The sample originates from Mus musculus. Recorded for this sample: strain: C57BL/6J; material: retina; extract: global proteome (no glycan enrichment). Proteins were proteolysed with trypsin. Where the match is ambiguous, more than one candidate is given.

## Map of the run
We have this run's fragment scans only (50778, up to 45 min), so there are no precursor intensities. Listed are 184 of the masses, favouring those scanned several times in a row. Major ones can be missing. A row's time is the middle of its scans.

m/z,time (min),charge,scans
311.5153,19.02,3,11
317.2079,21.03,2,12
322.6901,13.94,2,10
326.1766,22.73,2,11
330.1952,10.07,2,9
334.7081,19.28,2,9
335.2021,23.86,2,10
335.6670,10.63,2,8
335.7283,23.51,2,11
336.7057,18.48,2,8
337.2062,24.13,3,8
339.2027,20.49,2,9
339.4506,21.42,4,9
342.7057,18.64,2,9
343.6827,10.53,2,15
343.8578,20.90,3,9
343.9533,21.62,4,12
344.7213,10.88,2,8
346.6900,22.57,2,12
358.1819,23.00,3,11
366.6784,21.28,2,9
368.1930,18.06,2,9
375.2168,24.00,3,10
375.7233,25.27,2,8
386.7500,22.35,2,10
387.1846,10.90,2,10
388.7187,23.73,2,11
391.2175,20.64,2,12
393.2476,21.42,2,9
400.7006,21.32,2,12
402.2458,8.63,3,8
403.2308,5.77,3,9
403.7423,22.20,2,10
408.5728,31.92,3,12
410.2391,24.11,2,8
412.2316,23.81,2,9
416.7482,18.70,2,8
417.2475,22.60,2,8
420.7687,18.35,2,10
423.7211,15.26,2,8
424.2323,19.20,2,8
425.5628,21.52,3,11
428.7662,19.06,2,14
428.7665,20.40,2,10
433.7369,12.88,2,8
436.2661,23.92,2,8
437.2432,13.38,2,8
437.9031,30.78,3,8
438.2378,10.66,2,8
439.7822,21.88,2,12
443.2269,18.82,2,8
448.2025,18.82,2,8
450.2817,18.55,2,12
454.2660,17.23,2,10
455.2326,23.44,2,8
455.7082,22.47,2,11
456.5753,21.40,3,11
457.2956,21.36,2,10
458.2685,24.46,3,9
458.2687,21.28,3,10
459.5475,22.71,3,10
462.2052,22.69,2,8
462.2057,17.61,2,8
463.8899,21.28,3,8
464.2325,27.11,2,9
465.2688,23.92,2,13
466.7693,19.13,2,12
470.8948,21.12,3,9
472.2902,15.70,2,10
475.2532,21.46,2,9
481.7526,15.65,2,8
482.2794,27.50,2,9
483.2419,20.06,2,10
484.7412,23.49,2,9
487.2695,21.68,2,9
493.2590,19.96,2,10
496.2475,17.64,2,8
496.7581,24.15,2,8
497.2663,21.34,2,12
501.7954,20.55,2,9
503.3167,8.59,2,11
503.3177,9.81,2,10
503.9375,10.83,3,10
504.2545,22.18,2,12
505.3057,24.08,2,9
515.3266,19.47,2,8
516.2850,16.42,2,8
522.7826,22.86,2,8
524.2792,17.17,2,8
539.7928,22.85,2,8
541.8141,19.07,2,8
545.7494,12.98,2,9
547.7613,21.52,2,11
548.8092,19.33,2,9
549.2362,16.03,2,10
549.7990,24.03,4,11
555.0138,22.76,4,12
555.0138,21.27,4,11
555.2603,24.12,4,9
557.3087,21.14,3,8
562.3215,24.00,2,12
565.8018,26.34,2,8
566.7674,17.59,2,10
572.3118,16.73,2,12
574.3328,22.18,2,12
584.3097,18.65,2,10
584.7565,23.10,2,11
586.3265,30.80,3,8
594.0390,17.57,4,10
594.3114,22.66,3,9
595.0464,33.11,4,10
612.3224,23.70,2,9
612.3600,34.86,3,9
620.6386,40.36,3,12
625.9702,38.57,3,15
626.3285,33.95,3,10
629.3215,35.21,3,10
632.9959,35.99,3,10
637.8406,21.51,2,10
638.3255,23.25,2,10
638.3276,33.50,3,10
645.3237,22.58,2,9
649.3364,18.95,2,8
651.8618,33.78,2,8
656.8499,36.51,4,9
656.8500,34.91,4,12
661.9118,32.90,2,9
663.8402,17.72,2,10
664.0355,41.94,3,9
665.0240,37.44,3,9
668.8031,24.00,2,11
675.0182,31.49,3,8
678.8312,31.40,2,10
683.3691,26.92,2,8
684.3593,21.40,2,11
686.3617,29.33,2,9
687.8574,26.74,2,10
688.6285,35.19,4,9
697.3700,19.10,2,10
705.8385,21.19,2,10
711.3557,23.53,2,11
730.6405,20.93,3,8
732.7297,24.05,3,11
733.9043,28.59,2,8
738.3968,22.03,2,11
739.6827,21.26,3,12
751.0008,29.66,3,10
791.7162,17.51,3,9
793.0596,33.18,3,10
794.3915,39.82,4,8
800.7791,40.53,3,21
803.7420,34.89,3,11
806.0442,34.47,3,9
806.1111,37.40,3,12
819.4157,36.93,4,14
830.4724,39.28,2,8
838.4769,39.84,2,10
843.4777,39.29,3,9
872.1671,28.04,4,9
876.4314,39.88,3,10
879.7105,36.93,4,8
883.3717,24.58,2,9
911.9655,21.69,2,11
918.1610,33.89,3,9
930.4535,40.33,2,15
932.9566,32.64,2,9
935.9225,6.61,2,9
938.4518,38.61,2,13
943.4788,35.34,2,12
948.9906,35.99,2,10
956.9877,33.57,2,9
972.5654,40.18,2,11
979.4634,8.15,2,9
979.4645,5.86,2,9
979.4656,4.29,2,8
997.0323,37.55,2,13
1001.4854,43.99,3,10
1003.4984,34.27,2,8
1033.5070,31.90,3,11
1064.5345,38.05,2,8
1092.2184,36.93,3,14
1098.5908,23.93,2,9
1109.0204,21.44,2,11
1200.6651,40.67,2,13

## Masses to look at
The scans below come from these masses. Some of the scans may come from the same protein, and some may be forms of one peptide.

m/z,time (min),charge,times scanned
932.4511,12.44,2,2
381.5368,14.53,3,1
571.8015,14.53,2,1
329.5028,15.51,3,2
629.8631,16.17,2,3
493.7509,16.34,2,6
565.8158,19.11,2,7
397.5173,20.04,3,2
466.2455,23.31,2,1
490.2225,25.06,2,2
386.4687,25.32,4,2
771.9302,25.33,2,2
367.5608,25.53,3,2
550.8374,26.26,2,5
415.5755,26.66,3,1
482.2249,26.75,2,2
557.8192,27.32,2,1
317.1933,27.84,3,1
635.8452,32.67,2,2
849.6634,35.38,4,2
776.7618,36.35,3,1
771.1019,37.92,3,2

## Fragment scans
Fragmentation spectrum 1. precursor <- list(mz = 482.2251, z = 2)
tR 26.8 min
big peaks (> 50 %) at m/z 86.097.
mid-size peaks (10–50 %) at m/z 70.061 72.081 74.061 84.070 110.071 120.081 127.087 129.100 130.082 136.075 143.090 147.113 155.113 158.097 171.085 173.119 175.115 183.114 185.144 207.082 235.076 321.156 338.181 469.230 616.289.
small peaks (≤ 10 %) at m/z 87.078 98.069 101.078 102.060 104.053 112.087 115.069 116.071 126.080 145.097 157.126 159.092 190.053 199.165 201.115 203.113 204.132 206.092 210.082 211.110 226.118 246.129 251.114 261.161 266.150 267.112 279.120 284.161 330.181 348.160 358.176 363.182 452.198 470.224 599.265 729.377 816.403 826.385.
Interpreted peaks:
ion	m/z
L/I immonium	86.10
M immonium	104.05
R-17 immonium	112.09
F immonium	120.08
Y immonium	136.08
a(2)	207.08
b(2)	235.08
b(3)-64	284.16
y(2)-17	321.16
y(2)	338.18
b(3)	348.16
y(3)-17	452.20
y(3)	469.23
y(4)-17	599.27
y(4)	616.29
y(5)	729.38
y(6)	816.40
Match: M(ox)SLFMYR, probability 99%

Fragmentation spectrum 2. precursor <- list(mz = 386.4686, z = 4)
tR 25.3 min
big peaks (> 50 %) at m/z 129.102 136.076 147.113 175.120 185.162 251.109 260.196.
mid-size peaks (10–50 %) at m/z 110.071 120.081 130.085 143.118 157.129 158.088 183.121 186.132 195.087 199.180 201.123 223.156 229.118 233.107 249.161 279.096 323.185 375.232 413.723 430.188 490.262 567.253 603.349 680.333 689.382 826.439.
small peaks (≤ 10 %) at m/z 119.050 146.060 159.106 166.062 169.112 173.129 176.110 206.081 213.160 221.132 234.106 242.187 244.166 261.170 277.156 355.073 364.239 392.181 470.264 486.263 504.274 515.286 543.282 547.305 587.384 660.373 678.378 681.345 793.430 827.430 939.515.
Interpreted peaks:
ion	m/z
H immonium	110.07
y(1)-18	129.10
y(1)-17	130.09
Y immonium	136.08
y(1)	147.11
a(2)	185.16
b(2)	213.16
y(2)-18	242.19
y(2)	260.20
HGK internal	323.19
IDY internal	392.18
y(7)^2+	413.72
y(8)^2+	470.26
y(6)	689.38
y(7)	826.44
y(8)	939.52
Match: VIDYILHGKEDIK, probability 99%

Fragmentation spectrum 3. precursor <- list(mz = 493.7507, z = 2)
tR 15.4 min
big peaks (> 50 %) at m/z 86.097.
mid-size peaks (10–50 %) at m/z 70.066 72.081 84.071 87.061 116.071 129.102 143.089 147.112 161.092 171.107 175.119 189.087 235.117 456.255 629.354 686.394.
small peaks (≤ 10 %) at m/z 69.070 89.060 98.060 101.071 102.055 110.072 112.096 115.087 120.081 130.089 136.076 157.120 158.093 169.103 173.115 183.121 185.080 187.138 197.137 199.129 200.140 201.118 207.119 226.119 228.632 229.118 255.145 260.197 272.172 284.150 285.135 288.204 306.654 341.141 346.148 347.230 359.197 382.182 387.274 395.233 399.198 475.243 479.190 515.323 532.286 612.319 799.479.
Interpreted peaks:
ion	m/z
P immonium	70.07
L/I immonium	86.10
E immonium	102.06
H immonium	110.07
F immonium	120.08
y(1)-18	129.10
y(1)-17	130.09
y(1)	147.11
b(2)	229.12
y(3)	395.23
DEPH internal	479.19
y(4)	532.29
y(5)-17	612.32
Match: IDEPHFTK, probability 95%

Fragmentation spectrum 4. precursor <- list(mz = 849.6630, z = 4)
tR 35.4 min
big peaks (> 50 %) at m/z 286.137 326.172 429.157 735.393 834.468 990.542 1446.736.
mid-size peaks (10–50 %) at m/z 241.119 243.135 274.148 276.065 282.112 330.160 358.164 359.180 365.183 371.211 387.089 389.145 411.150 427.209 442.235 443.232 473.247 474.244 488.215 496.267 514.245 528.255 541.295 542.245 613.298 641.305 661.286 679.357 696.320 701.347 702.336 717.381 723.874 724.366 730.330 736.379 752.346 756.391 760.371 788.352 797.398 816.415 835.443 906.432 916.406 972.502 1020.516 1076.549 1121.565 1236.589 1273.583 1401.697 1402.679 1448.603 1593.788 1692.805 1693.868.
Interpreted peaks:
ion	m/z
b(3)	286.14
PLD internal	326.17
y(3)	371.21
DC(cam)L internal	389.15
PDSE internal	429.16
y(4)	442.24
DC(cam)LV internal	488.22
b(5)	528.26
y(5)	541.30
PDSEI internal	542.25
PLDMGV internal	613.30
y(7)-18	717.38
y(14)^2+	723.87
y(7)	735.39
y(15)^2+	797.40
y(8)	834.47
b(8)	916.41
y(10)	990.54
y(11)	1121.57
y(12)	1236.59
y(14)	1446.74
y(15)	1593.79
Match: DAVLEDC(cam)LVM(ox)PDSEIVFPLDMGVVGHVAHSK, probability 90%

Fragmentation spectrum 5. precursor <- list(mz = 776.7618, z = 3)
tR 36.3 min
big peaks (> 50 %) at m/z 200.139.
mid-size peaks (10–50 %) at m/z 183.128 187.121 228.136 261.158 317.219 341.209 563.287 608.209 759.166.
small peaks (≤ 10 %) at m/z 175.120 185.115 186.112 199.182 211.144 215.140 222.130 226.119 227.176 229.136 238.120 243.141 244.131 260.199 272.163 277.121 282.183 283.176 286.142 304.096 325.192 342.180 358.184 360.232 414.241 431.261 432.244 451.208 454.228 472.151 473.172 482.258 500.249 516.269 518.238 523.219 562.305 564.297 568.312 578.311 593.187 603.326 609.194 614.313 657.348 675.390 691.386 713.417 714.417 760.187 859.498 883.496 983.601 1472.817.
Interpreted peaks:
ion	m/z
a(2)	200.14
b(2)	228.14
y(2)-17	244.13
y(2)	261.16
LAS internal	272.16
PIM(ox) internal	358.18
y(3)	360.23
y(4)-17	414.24
y(4)	431.26
b(5)-17	482.26
y(5)	562.31
y(6)	675.39
y(8)	859.50
y(14)	1472.82
Match: NILASPIM(ox)N(deam)GKDVVAIIMAVNK, probability 35% / something else, probability 65%

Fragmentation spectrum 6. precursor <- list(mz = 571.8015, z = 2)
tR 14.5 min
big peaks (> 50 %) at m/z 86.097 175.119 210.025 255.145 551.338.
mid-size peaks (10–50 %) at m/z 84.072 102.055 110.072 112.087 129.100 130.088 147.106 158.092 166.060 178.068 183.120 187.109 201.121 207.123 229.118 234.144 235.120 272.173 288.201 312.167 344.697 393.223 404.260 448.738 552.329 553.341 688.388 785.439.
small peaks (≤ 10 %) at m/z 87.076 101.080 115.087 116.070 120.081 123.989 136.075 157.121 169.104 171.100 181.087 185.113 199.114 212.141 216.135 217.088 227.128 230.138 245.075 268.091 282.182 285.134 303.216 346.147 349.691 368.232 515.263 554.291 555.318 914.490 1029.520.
Compared with scan 3, this peptide measures about 156.10 Da heavier. Recurring here: scan 3's b(2). Moved by the same mass: scan 3's y(1) to 303.22 (y(2) here), y(4) to 688.39 (y(5) here).
Interpreted peaks:
ion	m/z
L/I immonium	86.10
E immonium	102.06
H immonium	110.07
R-17 immonium	112.09
F immonium	120.08
y(1)-17	158.09
y(1)	175.12
a(2)	201.12
PH-28 internal	207.12
b(2)	229.12
PH internal	235.12
DE internal	245.08
HF internal	285.13
y(2)	303.22
y(5)^2+	344.70
y(6)^2+	393.22
y(3)	404.26
y(7)-18^2+	448.74
y(8)^2+	515.26
y(5)	688.39
y(6)	785.44
y(7)	914.49
y(8)	1029.52
Match: IDEPHFTKR, probability 99%

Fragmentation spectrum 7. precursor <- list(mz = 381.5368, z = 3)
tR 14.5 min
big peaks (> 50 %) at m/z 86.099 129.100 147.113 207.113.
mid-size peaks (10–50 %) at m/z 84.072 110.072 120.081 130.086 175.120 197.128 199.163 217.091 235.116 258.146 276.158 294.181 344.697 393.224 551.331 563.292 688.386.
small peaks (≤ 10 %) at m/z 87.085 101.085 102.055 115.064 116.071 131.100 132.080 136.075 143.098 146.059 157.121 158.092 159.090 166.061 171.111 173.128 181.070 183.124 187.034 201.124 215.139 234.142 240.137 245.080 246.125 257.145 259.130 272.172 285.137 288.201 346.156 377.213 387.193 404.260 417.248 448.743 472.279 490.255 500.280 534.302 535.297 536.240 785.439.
The same neutral mass as scan 6, at another charge and at about the same time. Recurring here: that scan's y(1), y(3), y(5), y(5)^2+, y(6) and y(6)^2+.
Interpreted peaks:
ion	m/z
E immonium	102.06
H immonium	110.07
F immonium	120.08
y(1)-17	158.09
y(1)	175.12
a(2)	201.12
y(5)^2+	344.70
y(6)^2+	393.22
y(3)	404.26
y(7)-18^2+	448.74
y(4)-17	534.30
y(4)	551.33
y(5)	688.39
y(6)	785.44
Match: IDEPHFTKR, probability 99%

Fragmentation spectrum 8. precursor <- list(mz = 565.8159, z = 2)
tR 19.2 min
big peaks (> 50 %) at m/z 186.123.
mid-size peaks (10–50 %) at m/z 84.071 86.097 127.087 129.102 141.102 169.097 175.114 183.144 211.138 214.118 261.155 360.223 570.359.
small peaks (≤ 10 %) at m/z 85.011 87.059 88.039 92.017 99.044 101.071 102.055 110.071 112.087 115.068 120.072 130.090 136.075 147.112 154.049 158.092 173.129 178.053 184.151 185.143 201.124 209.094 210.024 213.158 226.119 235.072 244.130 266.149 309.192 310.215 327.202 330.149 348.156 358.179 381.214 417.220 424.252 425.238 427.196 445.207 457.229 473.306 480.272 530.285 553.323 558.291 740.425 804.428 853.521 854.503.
Interpreted peaks:
ion	m/z
L/I immonium	86.10
y(1)-18	129.10
y(1)	147.11
LS-28 internal	173.13
a(2)	186.12
LS internal	201.12
VL internal	213.16
b(2)	214.12
SM(ox) internal	235.07
y(2)-17	244.13
y(2)	261.16
b(3)-18	309.19
b(3)	327.20
LSM(ox)-18 internal	330.15
LSM(ox) internal	348.16
M(ox)PI internal	358.18
y(3)	360.22
PIVN internal	424.25
LSM(ox)P internal	445.21
y(4)	473.31
y(5)	570.36
y(7)-64	740.43
y(7)	804.43
Match: NVLSM(ox)PIVNK, probability 99%

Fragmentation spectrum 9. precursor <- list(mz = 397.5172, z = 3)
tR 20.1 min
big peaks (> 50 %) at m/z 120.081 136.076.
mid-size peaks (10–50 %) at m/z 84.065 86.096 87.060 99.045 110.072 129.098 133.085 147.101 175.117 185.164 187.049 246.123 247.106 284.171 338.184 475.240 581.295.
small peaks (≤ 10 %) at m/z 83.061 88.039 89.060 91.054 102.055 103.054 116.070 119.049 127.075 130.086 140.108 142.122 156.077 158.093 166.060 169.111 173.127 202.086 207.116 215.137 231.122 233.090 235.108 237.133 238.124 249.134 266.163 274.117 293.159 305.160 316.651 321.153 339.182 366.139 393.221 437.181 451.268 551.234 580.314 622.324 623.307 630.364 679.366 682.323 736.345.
Interpreted peaks:
ion	m/z
H immonium	110.07
F immonium	120.08
Y immonium	136.08
y(1)-17	158.09
y(1)	175.12
y(3)^2+	238.12
y(5)^3+	246.12
b(2)-18	274.12
y(2)-17	321.15
y(2)	338.18
b(3)-18	437.18
y(3)	475.24
b(4)-18	551.23
y(5)	736.35
Match: QYYNFHYR, probability 98%

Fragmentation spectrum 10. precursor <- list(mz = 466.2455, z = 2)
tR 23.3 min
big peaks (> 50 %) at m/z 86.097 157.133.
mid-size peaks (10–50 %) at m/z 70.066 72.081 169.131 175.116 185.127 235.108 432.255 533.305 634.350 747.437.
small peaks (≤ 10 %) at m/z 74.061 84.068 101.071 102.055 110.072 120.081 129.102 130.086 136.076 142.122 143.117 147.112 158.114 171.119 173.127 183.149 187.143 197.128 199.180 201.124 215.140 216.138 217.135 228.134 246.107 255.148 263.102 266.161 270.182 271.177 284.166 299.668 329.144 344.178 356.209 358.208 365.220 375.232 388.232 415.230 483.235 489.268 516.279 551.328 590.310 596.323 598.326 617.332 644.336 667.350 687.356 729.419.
Interpreted peaks: none made
Match: unidentified
Part of the spectrum fits: ALLTTGSLR (2+, m/z 466.28): b(2) 185.13, y(3) 375.23, y(4) 432.26, y(5) 533.31, y(6) 634.35, y(7) 747.44

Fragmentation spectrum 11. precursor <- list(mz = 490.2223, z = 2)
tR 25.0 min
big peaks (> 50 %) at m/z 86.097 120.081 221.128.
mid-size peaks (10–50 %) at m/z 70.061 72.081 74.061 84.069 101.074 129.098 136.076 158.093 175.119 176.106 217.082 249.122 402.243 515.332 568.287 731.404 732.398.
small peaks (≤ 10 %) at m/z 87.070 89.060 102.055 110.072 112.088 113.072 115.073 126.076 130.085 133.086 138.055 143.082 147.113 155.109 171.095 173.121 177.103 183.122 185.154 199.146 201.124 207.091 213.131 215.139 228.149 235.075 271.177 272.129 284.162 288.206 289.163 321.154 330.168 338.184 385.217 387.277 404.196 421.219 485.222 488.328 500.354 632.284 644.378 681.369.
Relative to scan 1, this peptide measures about 15.99 Da heavier. Shared peaks include that scan's b(2) and y(2). Moved by the same mass: scan 1's y(3) to 485.22, y(4) to 632.28.
Interpreted peaks:
ion	m/z
L/I immonium	86.10
R-17 immonium	112.09
F immonium	120.08
Y immonium	136.08
y(1)-17	158.09
y(1)	175.12
b(2)	235.08
b(3)-64	284.16
y(2)-17	321.15
y(2)	338.18
y(3)-64	421.22
y(3)	485.22
y(4)-64	568.29
y(4)	632.28
y(5)-64	681.37
Match: M(ox)SLFM(ox)YR, probability 99%

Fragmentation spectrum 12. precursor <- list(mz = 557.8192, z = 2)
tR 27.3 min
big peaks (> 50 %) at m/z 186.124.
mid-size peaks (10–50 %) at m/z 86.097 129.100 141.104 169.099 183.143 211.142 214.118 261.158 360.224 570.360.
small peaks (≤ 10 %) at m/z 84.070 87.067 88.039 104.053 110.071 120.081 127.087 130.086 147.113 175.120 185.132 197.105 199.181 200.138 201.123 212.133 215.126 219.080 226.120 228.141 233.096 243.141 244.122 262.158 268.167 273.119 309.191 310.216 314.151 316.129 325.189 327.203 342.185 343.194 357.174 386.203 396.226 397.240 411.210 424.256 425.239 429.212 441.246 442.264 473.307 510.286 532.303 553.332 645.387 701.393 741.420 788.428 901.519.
Relative to scan 8, this peptide measures about 15.99 Da lighter. Shared peaks include scan 8's b(2), b(3), y(1), y(2), y(3), y(4) and y(5). Moved by the same mass: that scan's y(7) to 788.43.
Interpreted peaks:
ion	m/z
L/I immonium	86.10
M immonium	104.05
y(1)-17	130.09
y(1)	147.11
a(2)	186.12
LS internal	201.12
PI internal	211.14
b(2)	214.12
SM internal	219.08
y(2)	261.16
b(3)-18	309.19
SMP internal	316.13
b(3)	327.20
MPI internal	342.19
y(3)-17	343.19
y(3)	360.22
y(7)-17^2+	386.20
b(4)-18	396.23
PIVN internal	424.26
y(4)	473.31
y(5)-17	553.33
y(5)	570.36
y(6)	701.39
y(7)	788.43
y(8)	901.52
Match: NVLSMPIVNK, probability 99%

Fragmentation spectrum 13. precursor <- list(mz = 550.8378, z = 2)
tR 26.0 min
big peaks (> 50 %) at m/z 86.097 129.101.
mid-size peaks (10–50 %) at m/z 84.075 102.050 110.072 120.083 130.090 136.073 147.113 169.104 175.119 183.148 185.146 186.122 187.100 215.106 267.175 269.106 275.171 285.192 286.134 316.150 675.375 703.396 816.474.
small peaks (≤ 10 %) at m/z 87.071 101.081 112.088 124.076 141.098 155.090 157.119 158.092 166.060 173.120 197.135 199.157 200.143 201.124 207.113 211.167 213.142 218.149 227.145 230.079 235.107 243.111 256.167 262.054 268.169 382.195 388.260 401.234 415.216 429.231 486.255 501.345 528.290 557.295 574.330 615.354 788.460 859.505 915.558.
Interpreted peaks:
ion	m/z
L/I immonium	86.10
y(1)-18	129.10
y(1)	147.11
b(2)	186.12
y(2)-17	201.12
y(2)	218.15
b(3)-17	268.17
y(3)	275.17
b(3)	285.19
ISD internal	316.15
y(4)	388.26
VISD internal	415.22
ISDL internal	429.23
y(5)	501.35
y(7)	703.40
y(8)	816.47
y(9)	915.56
Match: GKVISDLLGAK, probability 99%

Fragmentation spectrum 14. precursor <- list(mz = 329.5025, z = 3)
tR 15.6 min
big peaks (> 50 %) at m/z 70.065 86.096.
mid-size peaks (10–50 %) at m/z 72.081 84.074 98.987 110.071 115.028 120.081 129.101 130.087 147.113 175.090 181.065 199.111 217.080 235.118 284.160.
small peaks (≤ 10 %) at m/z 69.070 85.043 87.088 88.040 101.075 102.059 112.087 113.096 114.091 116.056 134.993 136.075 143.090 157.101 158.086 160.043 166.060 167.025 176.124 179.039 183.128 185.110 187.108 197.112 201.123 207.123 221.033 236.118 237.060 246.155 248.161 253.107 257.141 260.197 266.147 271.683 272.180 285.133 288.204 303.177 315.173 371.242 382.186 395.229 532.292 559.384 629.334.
Same neutral mass as scan 3, in a different charge state and at about the same time. The peaks in common include scan 3's y(1), y(3) and y(4).
Interpreted peaks:
ion	m/z
P immonium	70.07
L/I immonium	86.10
D immonium	88.04
H immonium	110.07
F immonium	120.08
y(1)-18	129.10
y(1)-17	130.09
y(1)	147.11
a(2)	201.12
y(2)	248.16
y(5)^2+	315.17
PHF internal	382.19
y(3)	395.23
y(4)	532.29
y(5)	629.33
Match: IDEPHFTK, probability 99%

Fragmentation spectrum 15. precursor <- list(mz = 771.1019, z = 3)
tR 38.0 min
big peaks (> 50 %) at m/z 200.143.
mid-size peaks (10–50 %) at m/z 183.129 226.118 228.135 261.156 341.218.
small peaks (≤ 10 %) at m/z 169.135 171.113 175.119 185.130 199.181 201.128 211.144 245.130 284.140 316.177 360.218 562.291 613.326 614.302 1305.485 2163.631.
Interpreted peaks:
ion	m/z
VA internal	171.11
LA internal	185.13
a(2)	200.14
PI internal	211.14
b(2)	228.14
IM internal	245.13
y(2)	261.16
b(3)	341.22
Match: NILASPIMNGKDVVAIIMAVNK, probability 60% / something else, probability 40%

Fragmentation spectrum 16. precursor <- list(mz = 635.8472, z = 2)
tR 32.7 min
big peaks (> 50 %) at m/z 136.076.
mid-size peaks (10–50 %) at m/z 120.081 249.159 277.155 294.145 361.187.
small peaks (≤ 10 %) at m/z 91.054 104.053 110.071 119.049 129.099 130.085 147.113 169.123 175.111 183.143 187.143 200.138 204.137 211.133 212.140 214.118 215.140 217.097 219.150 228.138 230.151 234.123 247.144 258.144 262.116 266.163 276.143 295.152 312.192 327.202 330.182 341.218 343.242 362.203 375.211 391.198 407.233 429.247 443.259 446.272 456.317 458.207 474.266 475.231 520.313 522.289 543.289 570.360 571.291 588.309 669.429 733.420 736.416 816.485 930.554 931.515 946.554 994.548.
Interpreted peaks:
ion	m/z
M immonium	104.05
F immonium	120.08
y(1)-17	130.09
Y immonium	136.08
y(1)	147.11
VN internal	214.12
FV-28 internal	219.15
y(2)-64	230.15
NF-28 internal	234.12
FV internal	247.14
a(2)	249.16
NF internal	262.12
b(2)	277.16
y(2)	294.15
VNL internal	327.20
NLI internal	341.22
NFV internal	361.19
b(3)	391.20
y(3)	407.23
y(4)-64	456.32
NFVN internal	475.23
y(4)	520.31
y(5)-64	570.36
y(6)-64	669.43
y(6)	733.42
y(8)	994.55
Match: YLNFVNLIM(ox)K, probability 99%

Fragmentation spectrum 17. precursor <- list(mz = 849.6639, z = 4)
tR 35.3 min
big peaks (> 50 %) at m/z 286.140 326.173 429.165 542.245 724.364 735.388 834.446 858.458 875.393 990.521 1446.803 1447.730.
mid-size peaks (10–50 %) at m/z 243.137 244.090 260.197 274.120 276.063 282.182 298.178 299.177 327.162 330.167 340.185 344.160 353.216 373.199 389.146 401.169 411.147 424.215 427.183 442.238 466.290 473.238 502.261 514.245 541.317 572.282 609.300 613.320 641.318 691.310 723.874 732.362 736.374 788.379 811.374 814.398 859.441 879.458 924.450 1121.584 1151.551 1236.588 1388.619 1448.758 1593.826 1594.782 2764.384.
The same precursor as scan 4 and at about the same time. The peaks in common include scan 4's b(3), y(4), y(7), y(11) and y(14)^2+.
Interpreted peaks:
ion	m/z
b(3)	286.14
y(4)	442.24
y(5)	541.32
y(14)^2+	723.87
y(7)	735.39
y(8)	834.45
y(11)	1121.58
y(15)	1593.83
Match: DAVLEDC(cam)LVM(ox)PDSEIVFPLDMGVVGHVAHSK, probability 90%

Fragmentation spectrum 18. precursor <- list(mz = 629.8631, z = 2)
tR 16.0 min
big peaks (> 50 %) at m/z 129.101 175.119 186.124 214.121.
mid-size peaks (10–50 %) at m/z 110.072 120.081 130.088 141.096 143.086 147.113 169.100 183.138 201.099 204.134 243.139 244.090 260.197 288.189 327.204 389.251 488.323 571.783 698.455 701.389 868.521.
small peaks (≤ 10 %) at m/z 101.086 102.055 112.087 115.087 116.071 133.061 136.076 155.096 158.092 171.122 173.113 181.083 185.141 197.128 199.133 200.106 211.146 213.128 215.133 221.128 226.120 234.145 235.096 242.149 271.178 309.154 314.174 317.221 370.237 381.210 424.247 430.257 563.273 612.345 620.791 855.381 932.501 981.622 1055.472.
Against scan 8, this peptide measures about 128.09 Da heavier. Recurring here: scan 8's b(2), b(3) and y(1). Shifted by that mass: scan 8's y(2) to 389.25 (y(3) here), y(3) to 488.32 (y(4) here), y(5) to 698.46 (y(6) here).
Interpreted peaks:
ion	m/z
y(1)-18	129.10
y(1)-17	130.09
y(1)	147.11
a(2)	186.12
b(2)	214.12
b(3)	327.20
y(3)	389.25
y(4)	488.32
y(6)	698.46
Match: NVLSM(ox)PIVNKK, probability 99%

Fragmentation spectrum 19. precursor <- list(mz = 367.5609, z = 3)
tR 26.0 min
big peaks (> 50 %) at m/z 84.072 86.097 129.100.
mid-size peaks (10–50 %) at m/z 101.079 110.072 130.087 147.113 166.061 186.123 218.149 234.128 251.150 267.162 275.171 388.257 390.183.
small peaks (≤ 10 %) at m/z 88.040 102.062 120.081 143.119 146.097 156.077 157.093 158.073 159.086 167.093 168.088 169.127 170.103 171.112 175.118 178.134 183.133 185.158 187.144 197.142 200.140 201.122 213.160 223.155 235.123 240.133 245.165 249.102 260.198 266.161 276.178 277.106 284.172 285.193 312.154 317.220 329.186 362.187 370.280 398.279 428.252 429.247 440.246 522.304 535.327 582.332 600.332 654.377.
The same neutral mass as scan 13, at another charge and at about the same time. Shared peaks include that scan's b(2), b(3), y(1), y(2), y(3) and y(4).
Interpreted peaks:
ion	m/z
L/I immonium	86.10
D immonium	88.04
y(1)-17	130.09
y(1)	147.11
b(2)	186.12
y(2)-18	200.14
y(2)-17	201.12
y(2)	218.15
y(3)	275.17
b(3)	285.19
a(4)	370.28
y(4)	388.26
b(4)	398.28
b(6)-18	582.33
b(6)	600.33
Match: GKVISDLLGAK, probability 99%

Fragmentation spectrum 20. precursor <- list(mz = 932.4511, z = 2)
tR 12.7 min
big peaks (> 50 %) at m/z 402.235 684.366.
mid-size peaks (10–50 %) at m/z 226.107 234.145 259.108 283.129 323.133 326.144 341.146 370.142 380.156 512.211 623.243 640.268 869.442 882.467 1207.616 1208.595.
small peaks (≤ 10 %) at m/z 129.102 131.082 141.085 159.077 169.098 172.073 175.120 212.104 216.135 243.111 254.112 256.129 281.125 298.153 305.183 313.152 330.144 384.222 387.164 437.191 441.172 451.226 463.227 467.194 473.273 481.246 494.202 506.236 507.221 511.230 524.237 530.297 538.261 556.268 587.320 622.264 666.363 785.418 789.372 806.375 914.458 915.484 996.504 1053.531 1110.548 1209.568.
Interpreted peaks:
ion	m/z
y(1)-18	129.10
AS-28 internal	131.08
AS internal	159.08
AP internal	169.10
GN internal	172.07
NP internal	212.10
y(2)-18	216.14
y(2)	234.15
b(3)-17	254.11
TPG internal	256.13
y(3)	305.18
NPT internal	313.15
PGGN internal	326.14
b(4)-17	341.15
y(4)-18	384.22
SGNQ internal	387.16
y(4)	402.24
y(5)	473.27
b(6)-18	511.23
b(6)-17	512.21
y(6)	530.30
y(7)	587.32
b(7)-17	640.27
y(8)-18	666.36
y(8)	684.37
y(9)	785.42
y(10)	882.47
y(11)	996.50
y(12)	1053.53
y(13)	1110.55
y(14)	1207.62
Match: QAASGNQPGGNPTPGGAPASK, probability 99%

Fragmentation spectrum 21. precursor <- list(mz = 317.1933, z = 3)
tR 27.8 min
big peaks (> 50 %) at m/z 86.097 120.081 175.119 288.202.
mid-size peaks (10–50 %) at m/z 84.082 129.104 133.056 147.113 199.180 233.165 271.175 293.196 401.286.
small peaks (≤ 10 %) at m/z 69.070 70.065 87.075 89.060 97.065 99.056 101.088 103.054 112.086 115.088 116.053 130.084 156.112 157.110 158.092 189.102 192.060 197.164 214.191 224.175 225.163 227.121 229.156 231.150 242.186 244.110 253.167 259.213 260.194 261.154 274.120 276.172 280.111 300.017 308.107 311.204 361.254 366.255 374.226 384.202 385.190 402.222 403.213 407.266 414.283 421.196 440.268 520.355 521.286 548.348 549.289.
Interpreted peaks:
ion	m/z
K-17 immonium	84.08
L/I immonium	86.10
R-17 immonium	112.09
F immonium	120.08
y(1)-18	157.11
y(1)-17	158.09
y(1)	175.12
a(2)	214.19
b(2)-18	224.18
b(2)	242.19
y(2)-17	271.18
LC(cam) internal	274.12
C(cam)F-28 internal	280.11
y(2)	288.20
C(cam)F internal	308.11
b(3)-18	384.20
b(3)-17	385.19
y(3)	401.29
a(4)	521.29
b(4)	549.29
Match: KLC(cam)FLLR, probability 99%

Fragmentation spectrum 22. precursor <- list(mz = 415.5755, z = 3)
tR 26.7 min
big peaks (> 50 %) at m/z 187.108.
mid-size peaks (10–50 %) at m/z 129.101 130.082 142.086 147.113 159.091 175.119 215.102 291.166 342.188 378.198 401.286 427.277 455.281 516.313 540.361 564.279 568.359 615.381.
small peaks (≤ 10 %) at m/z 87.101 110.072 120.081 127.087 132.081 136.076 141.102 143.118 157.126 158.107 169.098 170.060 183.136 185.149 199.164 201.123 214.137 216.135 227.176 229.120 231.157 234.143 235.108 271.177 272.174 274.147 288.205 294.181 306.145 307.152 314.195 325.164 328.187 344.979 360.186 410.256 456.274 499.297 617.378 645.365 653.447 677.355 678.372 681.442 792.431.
Interpreted peaks:
ion	m/z
y(1)-18	129.10
y(1)	147.11
W immonium	159.09
y(2)-18	216.14
y(2)	234.14
y(3)	291.17
a(3)	314.20
b(3)-17	325.16
b(3)	342.19
y(4)-18	360.19
y(4)	378.20
a(5)	540.36
y(5)	564.28
b(5)	568.36
a(6)	653.45
y(6)	677.36
b(6)	681.44
Match: RGQILLWSGSK, probability 99%

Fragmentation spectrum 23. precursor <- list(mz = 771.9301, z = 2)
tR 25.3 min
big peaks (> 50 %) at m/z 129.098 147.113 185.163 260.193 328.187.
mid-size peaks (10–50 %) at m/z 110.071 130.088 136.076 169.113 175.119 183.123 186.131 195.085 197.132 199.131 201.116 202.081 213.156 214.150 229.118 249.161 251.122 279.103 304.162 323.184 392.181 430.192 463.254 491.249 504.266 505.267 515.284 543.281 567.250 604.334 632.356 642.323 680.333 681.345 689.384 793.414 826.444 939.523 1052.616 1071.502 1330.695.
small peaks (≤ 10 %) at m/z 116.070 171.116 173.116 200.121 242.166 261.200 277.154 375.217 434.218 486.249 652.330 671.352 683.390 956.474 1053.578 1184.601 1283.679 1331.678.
Same neutral mass as scan 2, in a different charge state and at about the same time. Recurring here: scan 2's b(2), y(1), y(2), y(6), y(7) and y(8).
Interpreted peaks:
ion	m/z
H immonium	110.07
y(1)-17	130.09
Y immonium	136.08
y(1)	147.11
a(2)	185.16
HG internal	195.09
b(2)	213.16
ID internal	229.12
YI-28 internal	249.16
y(2)	260.19
YI internal	277.15
HGK internal	323.18
b(3)	328.19
y(3)	375.22
IDY internal	392.18
GKED internal	430.19
a(4)	463.25
y(4)-18	486.25
b(4)	491.25
y(4)	504.27
IDYI internal	505.27
b(5)	604.33
y(5)	632.36
b(11)^2+	642.32
y(6)	689.38
y(7)	826.44
y(8)	939.52
y(9)	1052.62
b(11)	1283.68
y(11)	1330.70
Match: VIDYILHGKEDIK, probability 99%

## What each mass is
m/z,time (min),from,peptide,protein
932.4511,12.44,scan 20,QAASGNQPGGNPTPGGAPASK,a variant or close relative of Pde6a
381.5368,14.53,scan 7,IDEPHFTKR,Pde6a
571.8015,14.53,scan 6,IDEPHFTKR,Pde6a
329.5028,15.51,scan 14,IDEPHFTK,Pde6a
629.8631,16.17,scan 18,NVLSM(ox)PIVNKK,Pde6a (or a close relative)
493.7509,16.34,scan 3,IDEPHFTK,Pde6a
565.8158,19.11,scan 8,NVLSM(ox)PIVNK,Pde6a (or a close relative)
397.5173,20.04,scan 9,QYYNFHYR,Pde6a
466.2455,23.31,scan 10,no label,-
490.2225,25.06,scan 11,M(ox)SLFM(ox)YR,Pde6a
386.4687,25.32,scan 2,VIDYILHGKEDIK,Pde6a (or a close relative)
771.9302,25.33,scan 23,VIDYILHGKEDIK,Pde6a (or a close relative)
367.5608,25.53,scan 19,GKVISDLLGAK,Pde6a
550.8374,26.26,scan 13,GKVISDLLGAK,Pde6a
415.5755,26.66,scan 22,RGQILLWSGSK,Pde6a
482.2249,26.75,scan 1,M(ox)SLFMYR,Pde6a
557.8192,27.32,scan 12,NVLSMPIVNK,Pde6a (or a close relative)
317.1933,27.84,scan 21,KLC(cam)FLLR,Pde6a
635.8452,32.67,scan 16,YLNFVNLIM(ox)K,Pde6a
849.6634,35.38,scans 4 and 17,DAVLEDC(cam)LVM(ox)PDSEIVFPLDMGVVGHVAHSK,Pde6a
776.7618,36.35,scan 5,NILASPIM(ox)N(deam)GKDVVAIIMAVNK (only a guess),"Pde6a, if the peptide is right"
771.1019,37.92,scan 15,NILASPIMNGKDVVAIIMAVNK (uncertain),"Pde6a, if the peptide is right"

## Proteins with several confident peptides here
- Scans 1, 2, 3, 4, 6, 7, 8, 9, 11, 12, 13, 14, 16, 17, 18, 19, 20, 21, 22 and 23: 13 peptides of Rod cGMP-specific 3',5'-cyclic phosphodiesterase subunit alpha (Pde6a, P27664) or of its close relatives. Scans 5 and 15 may belong here too.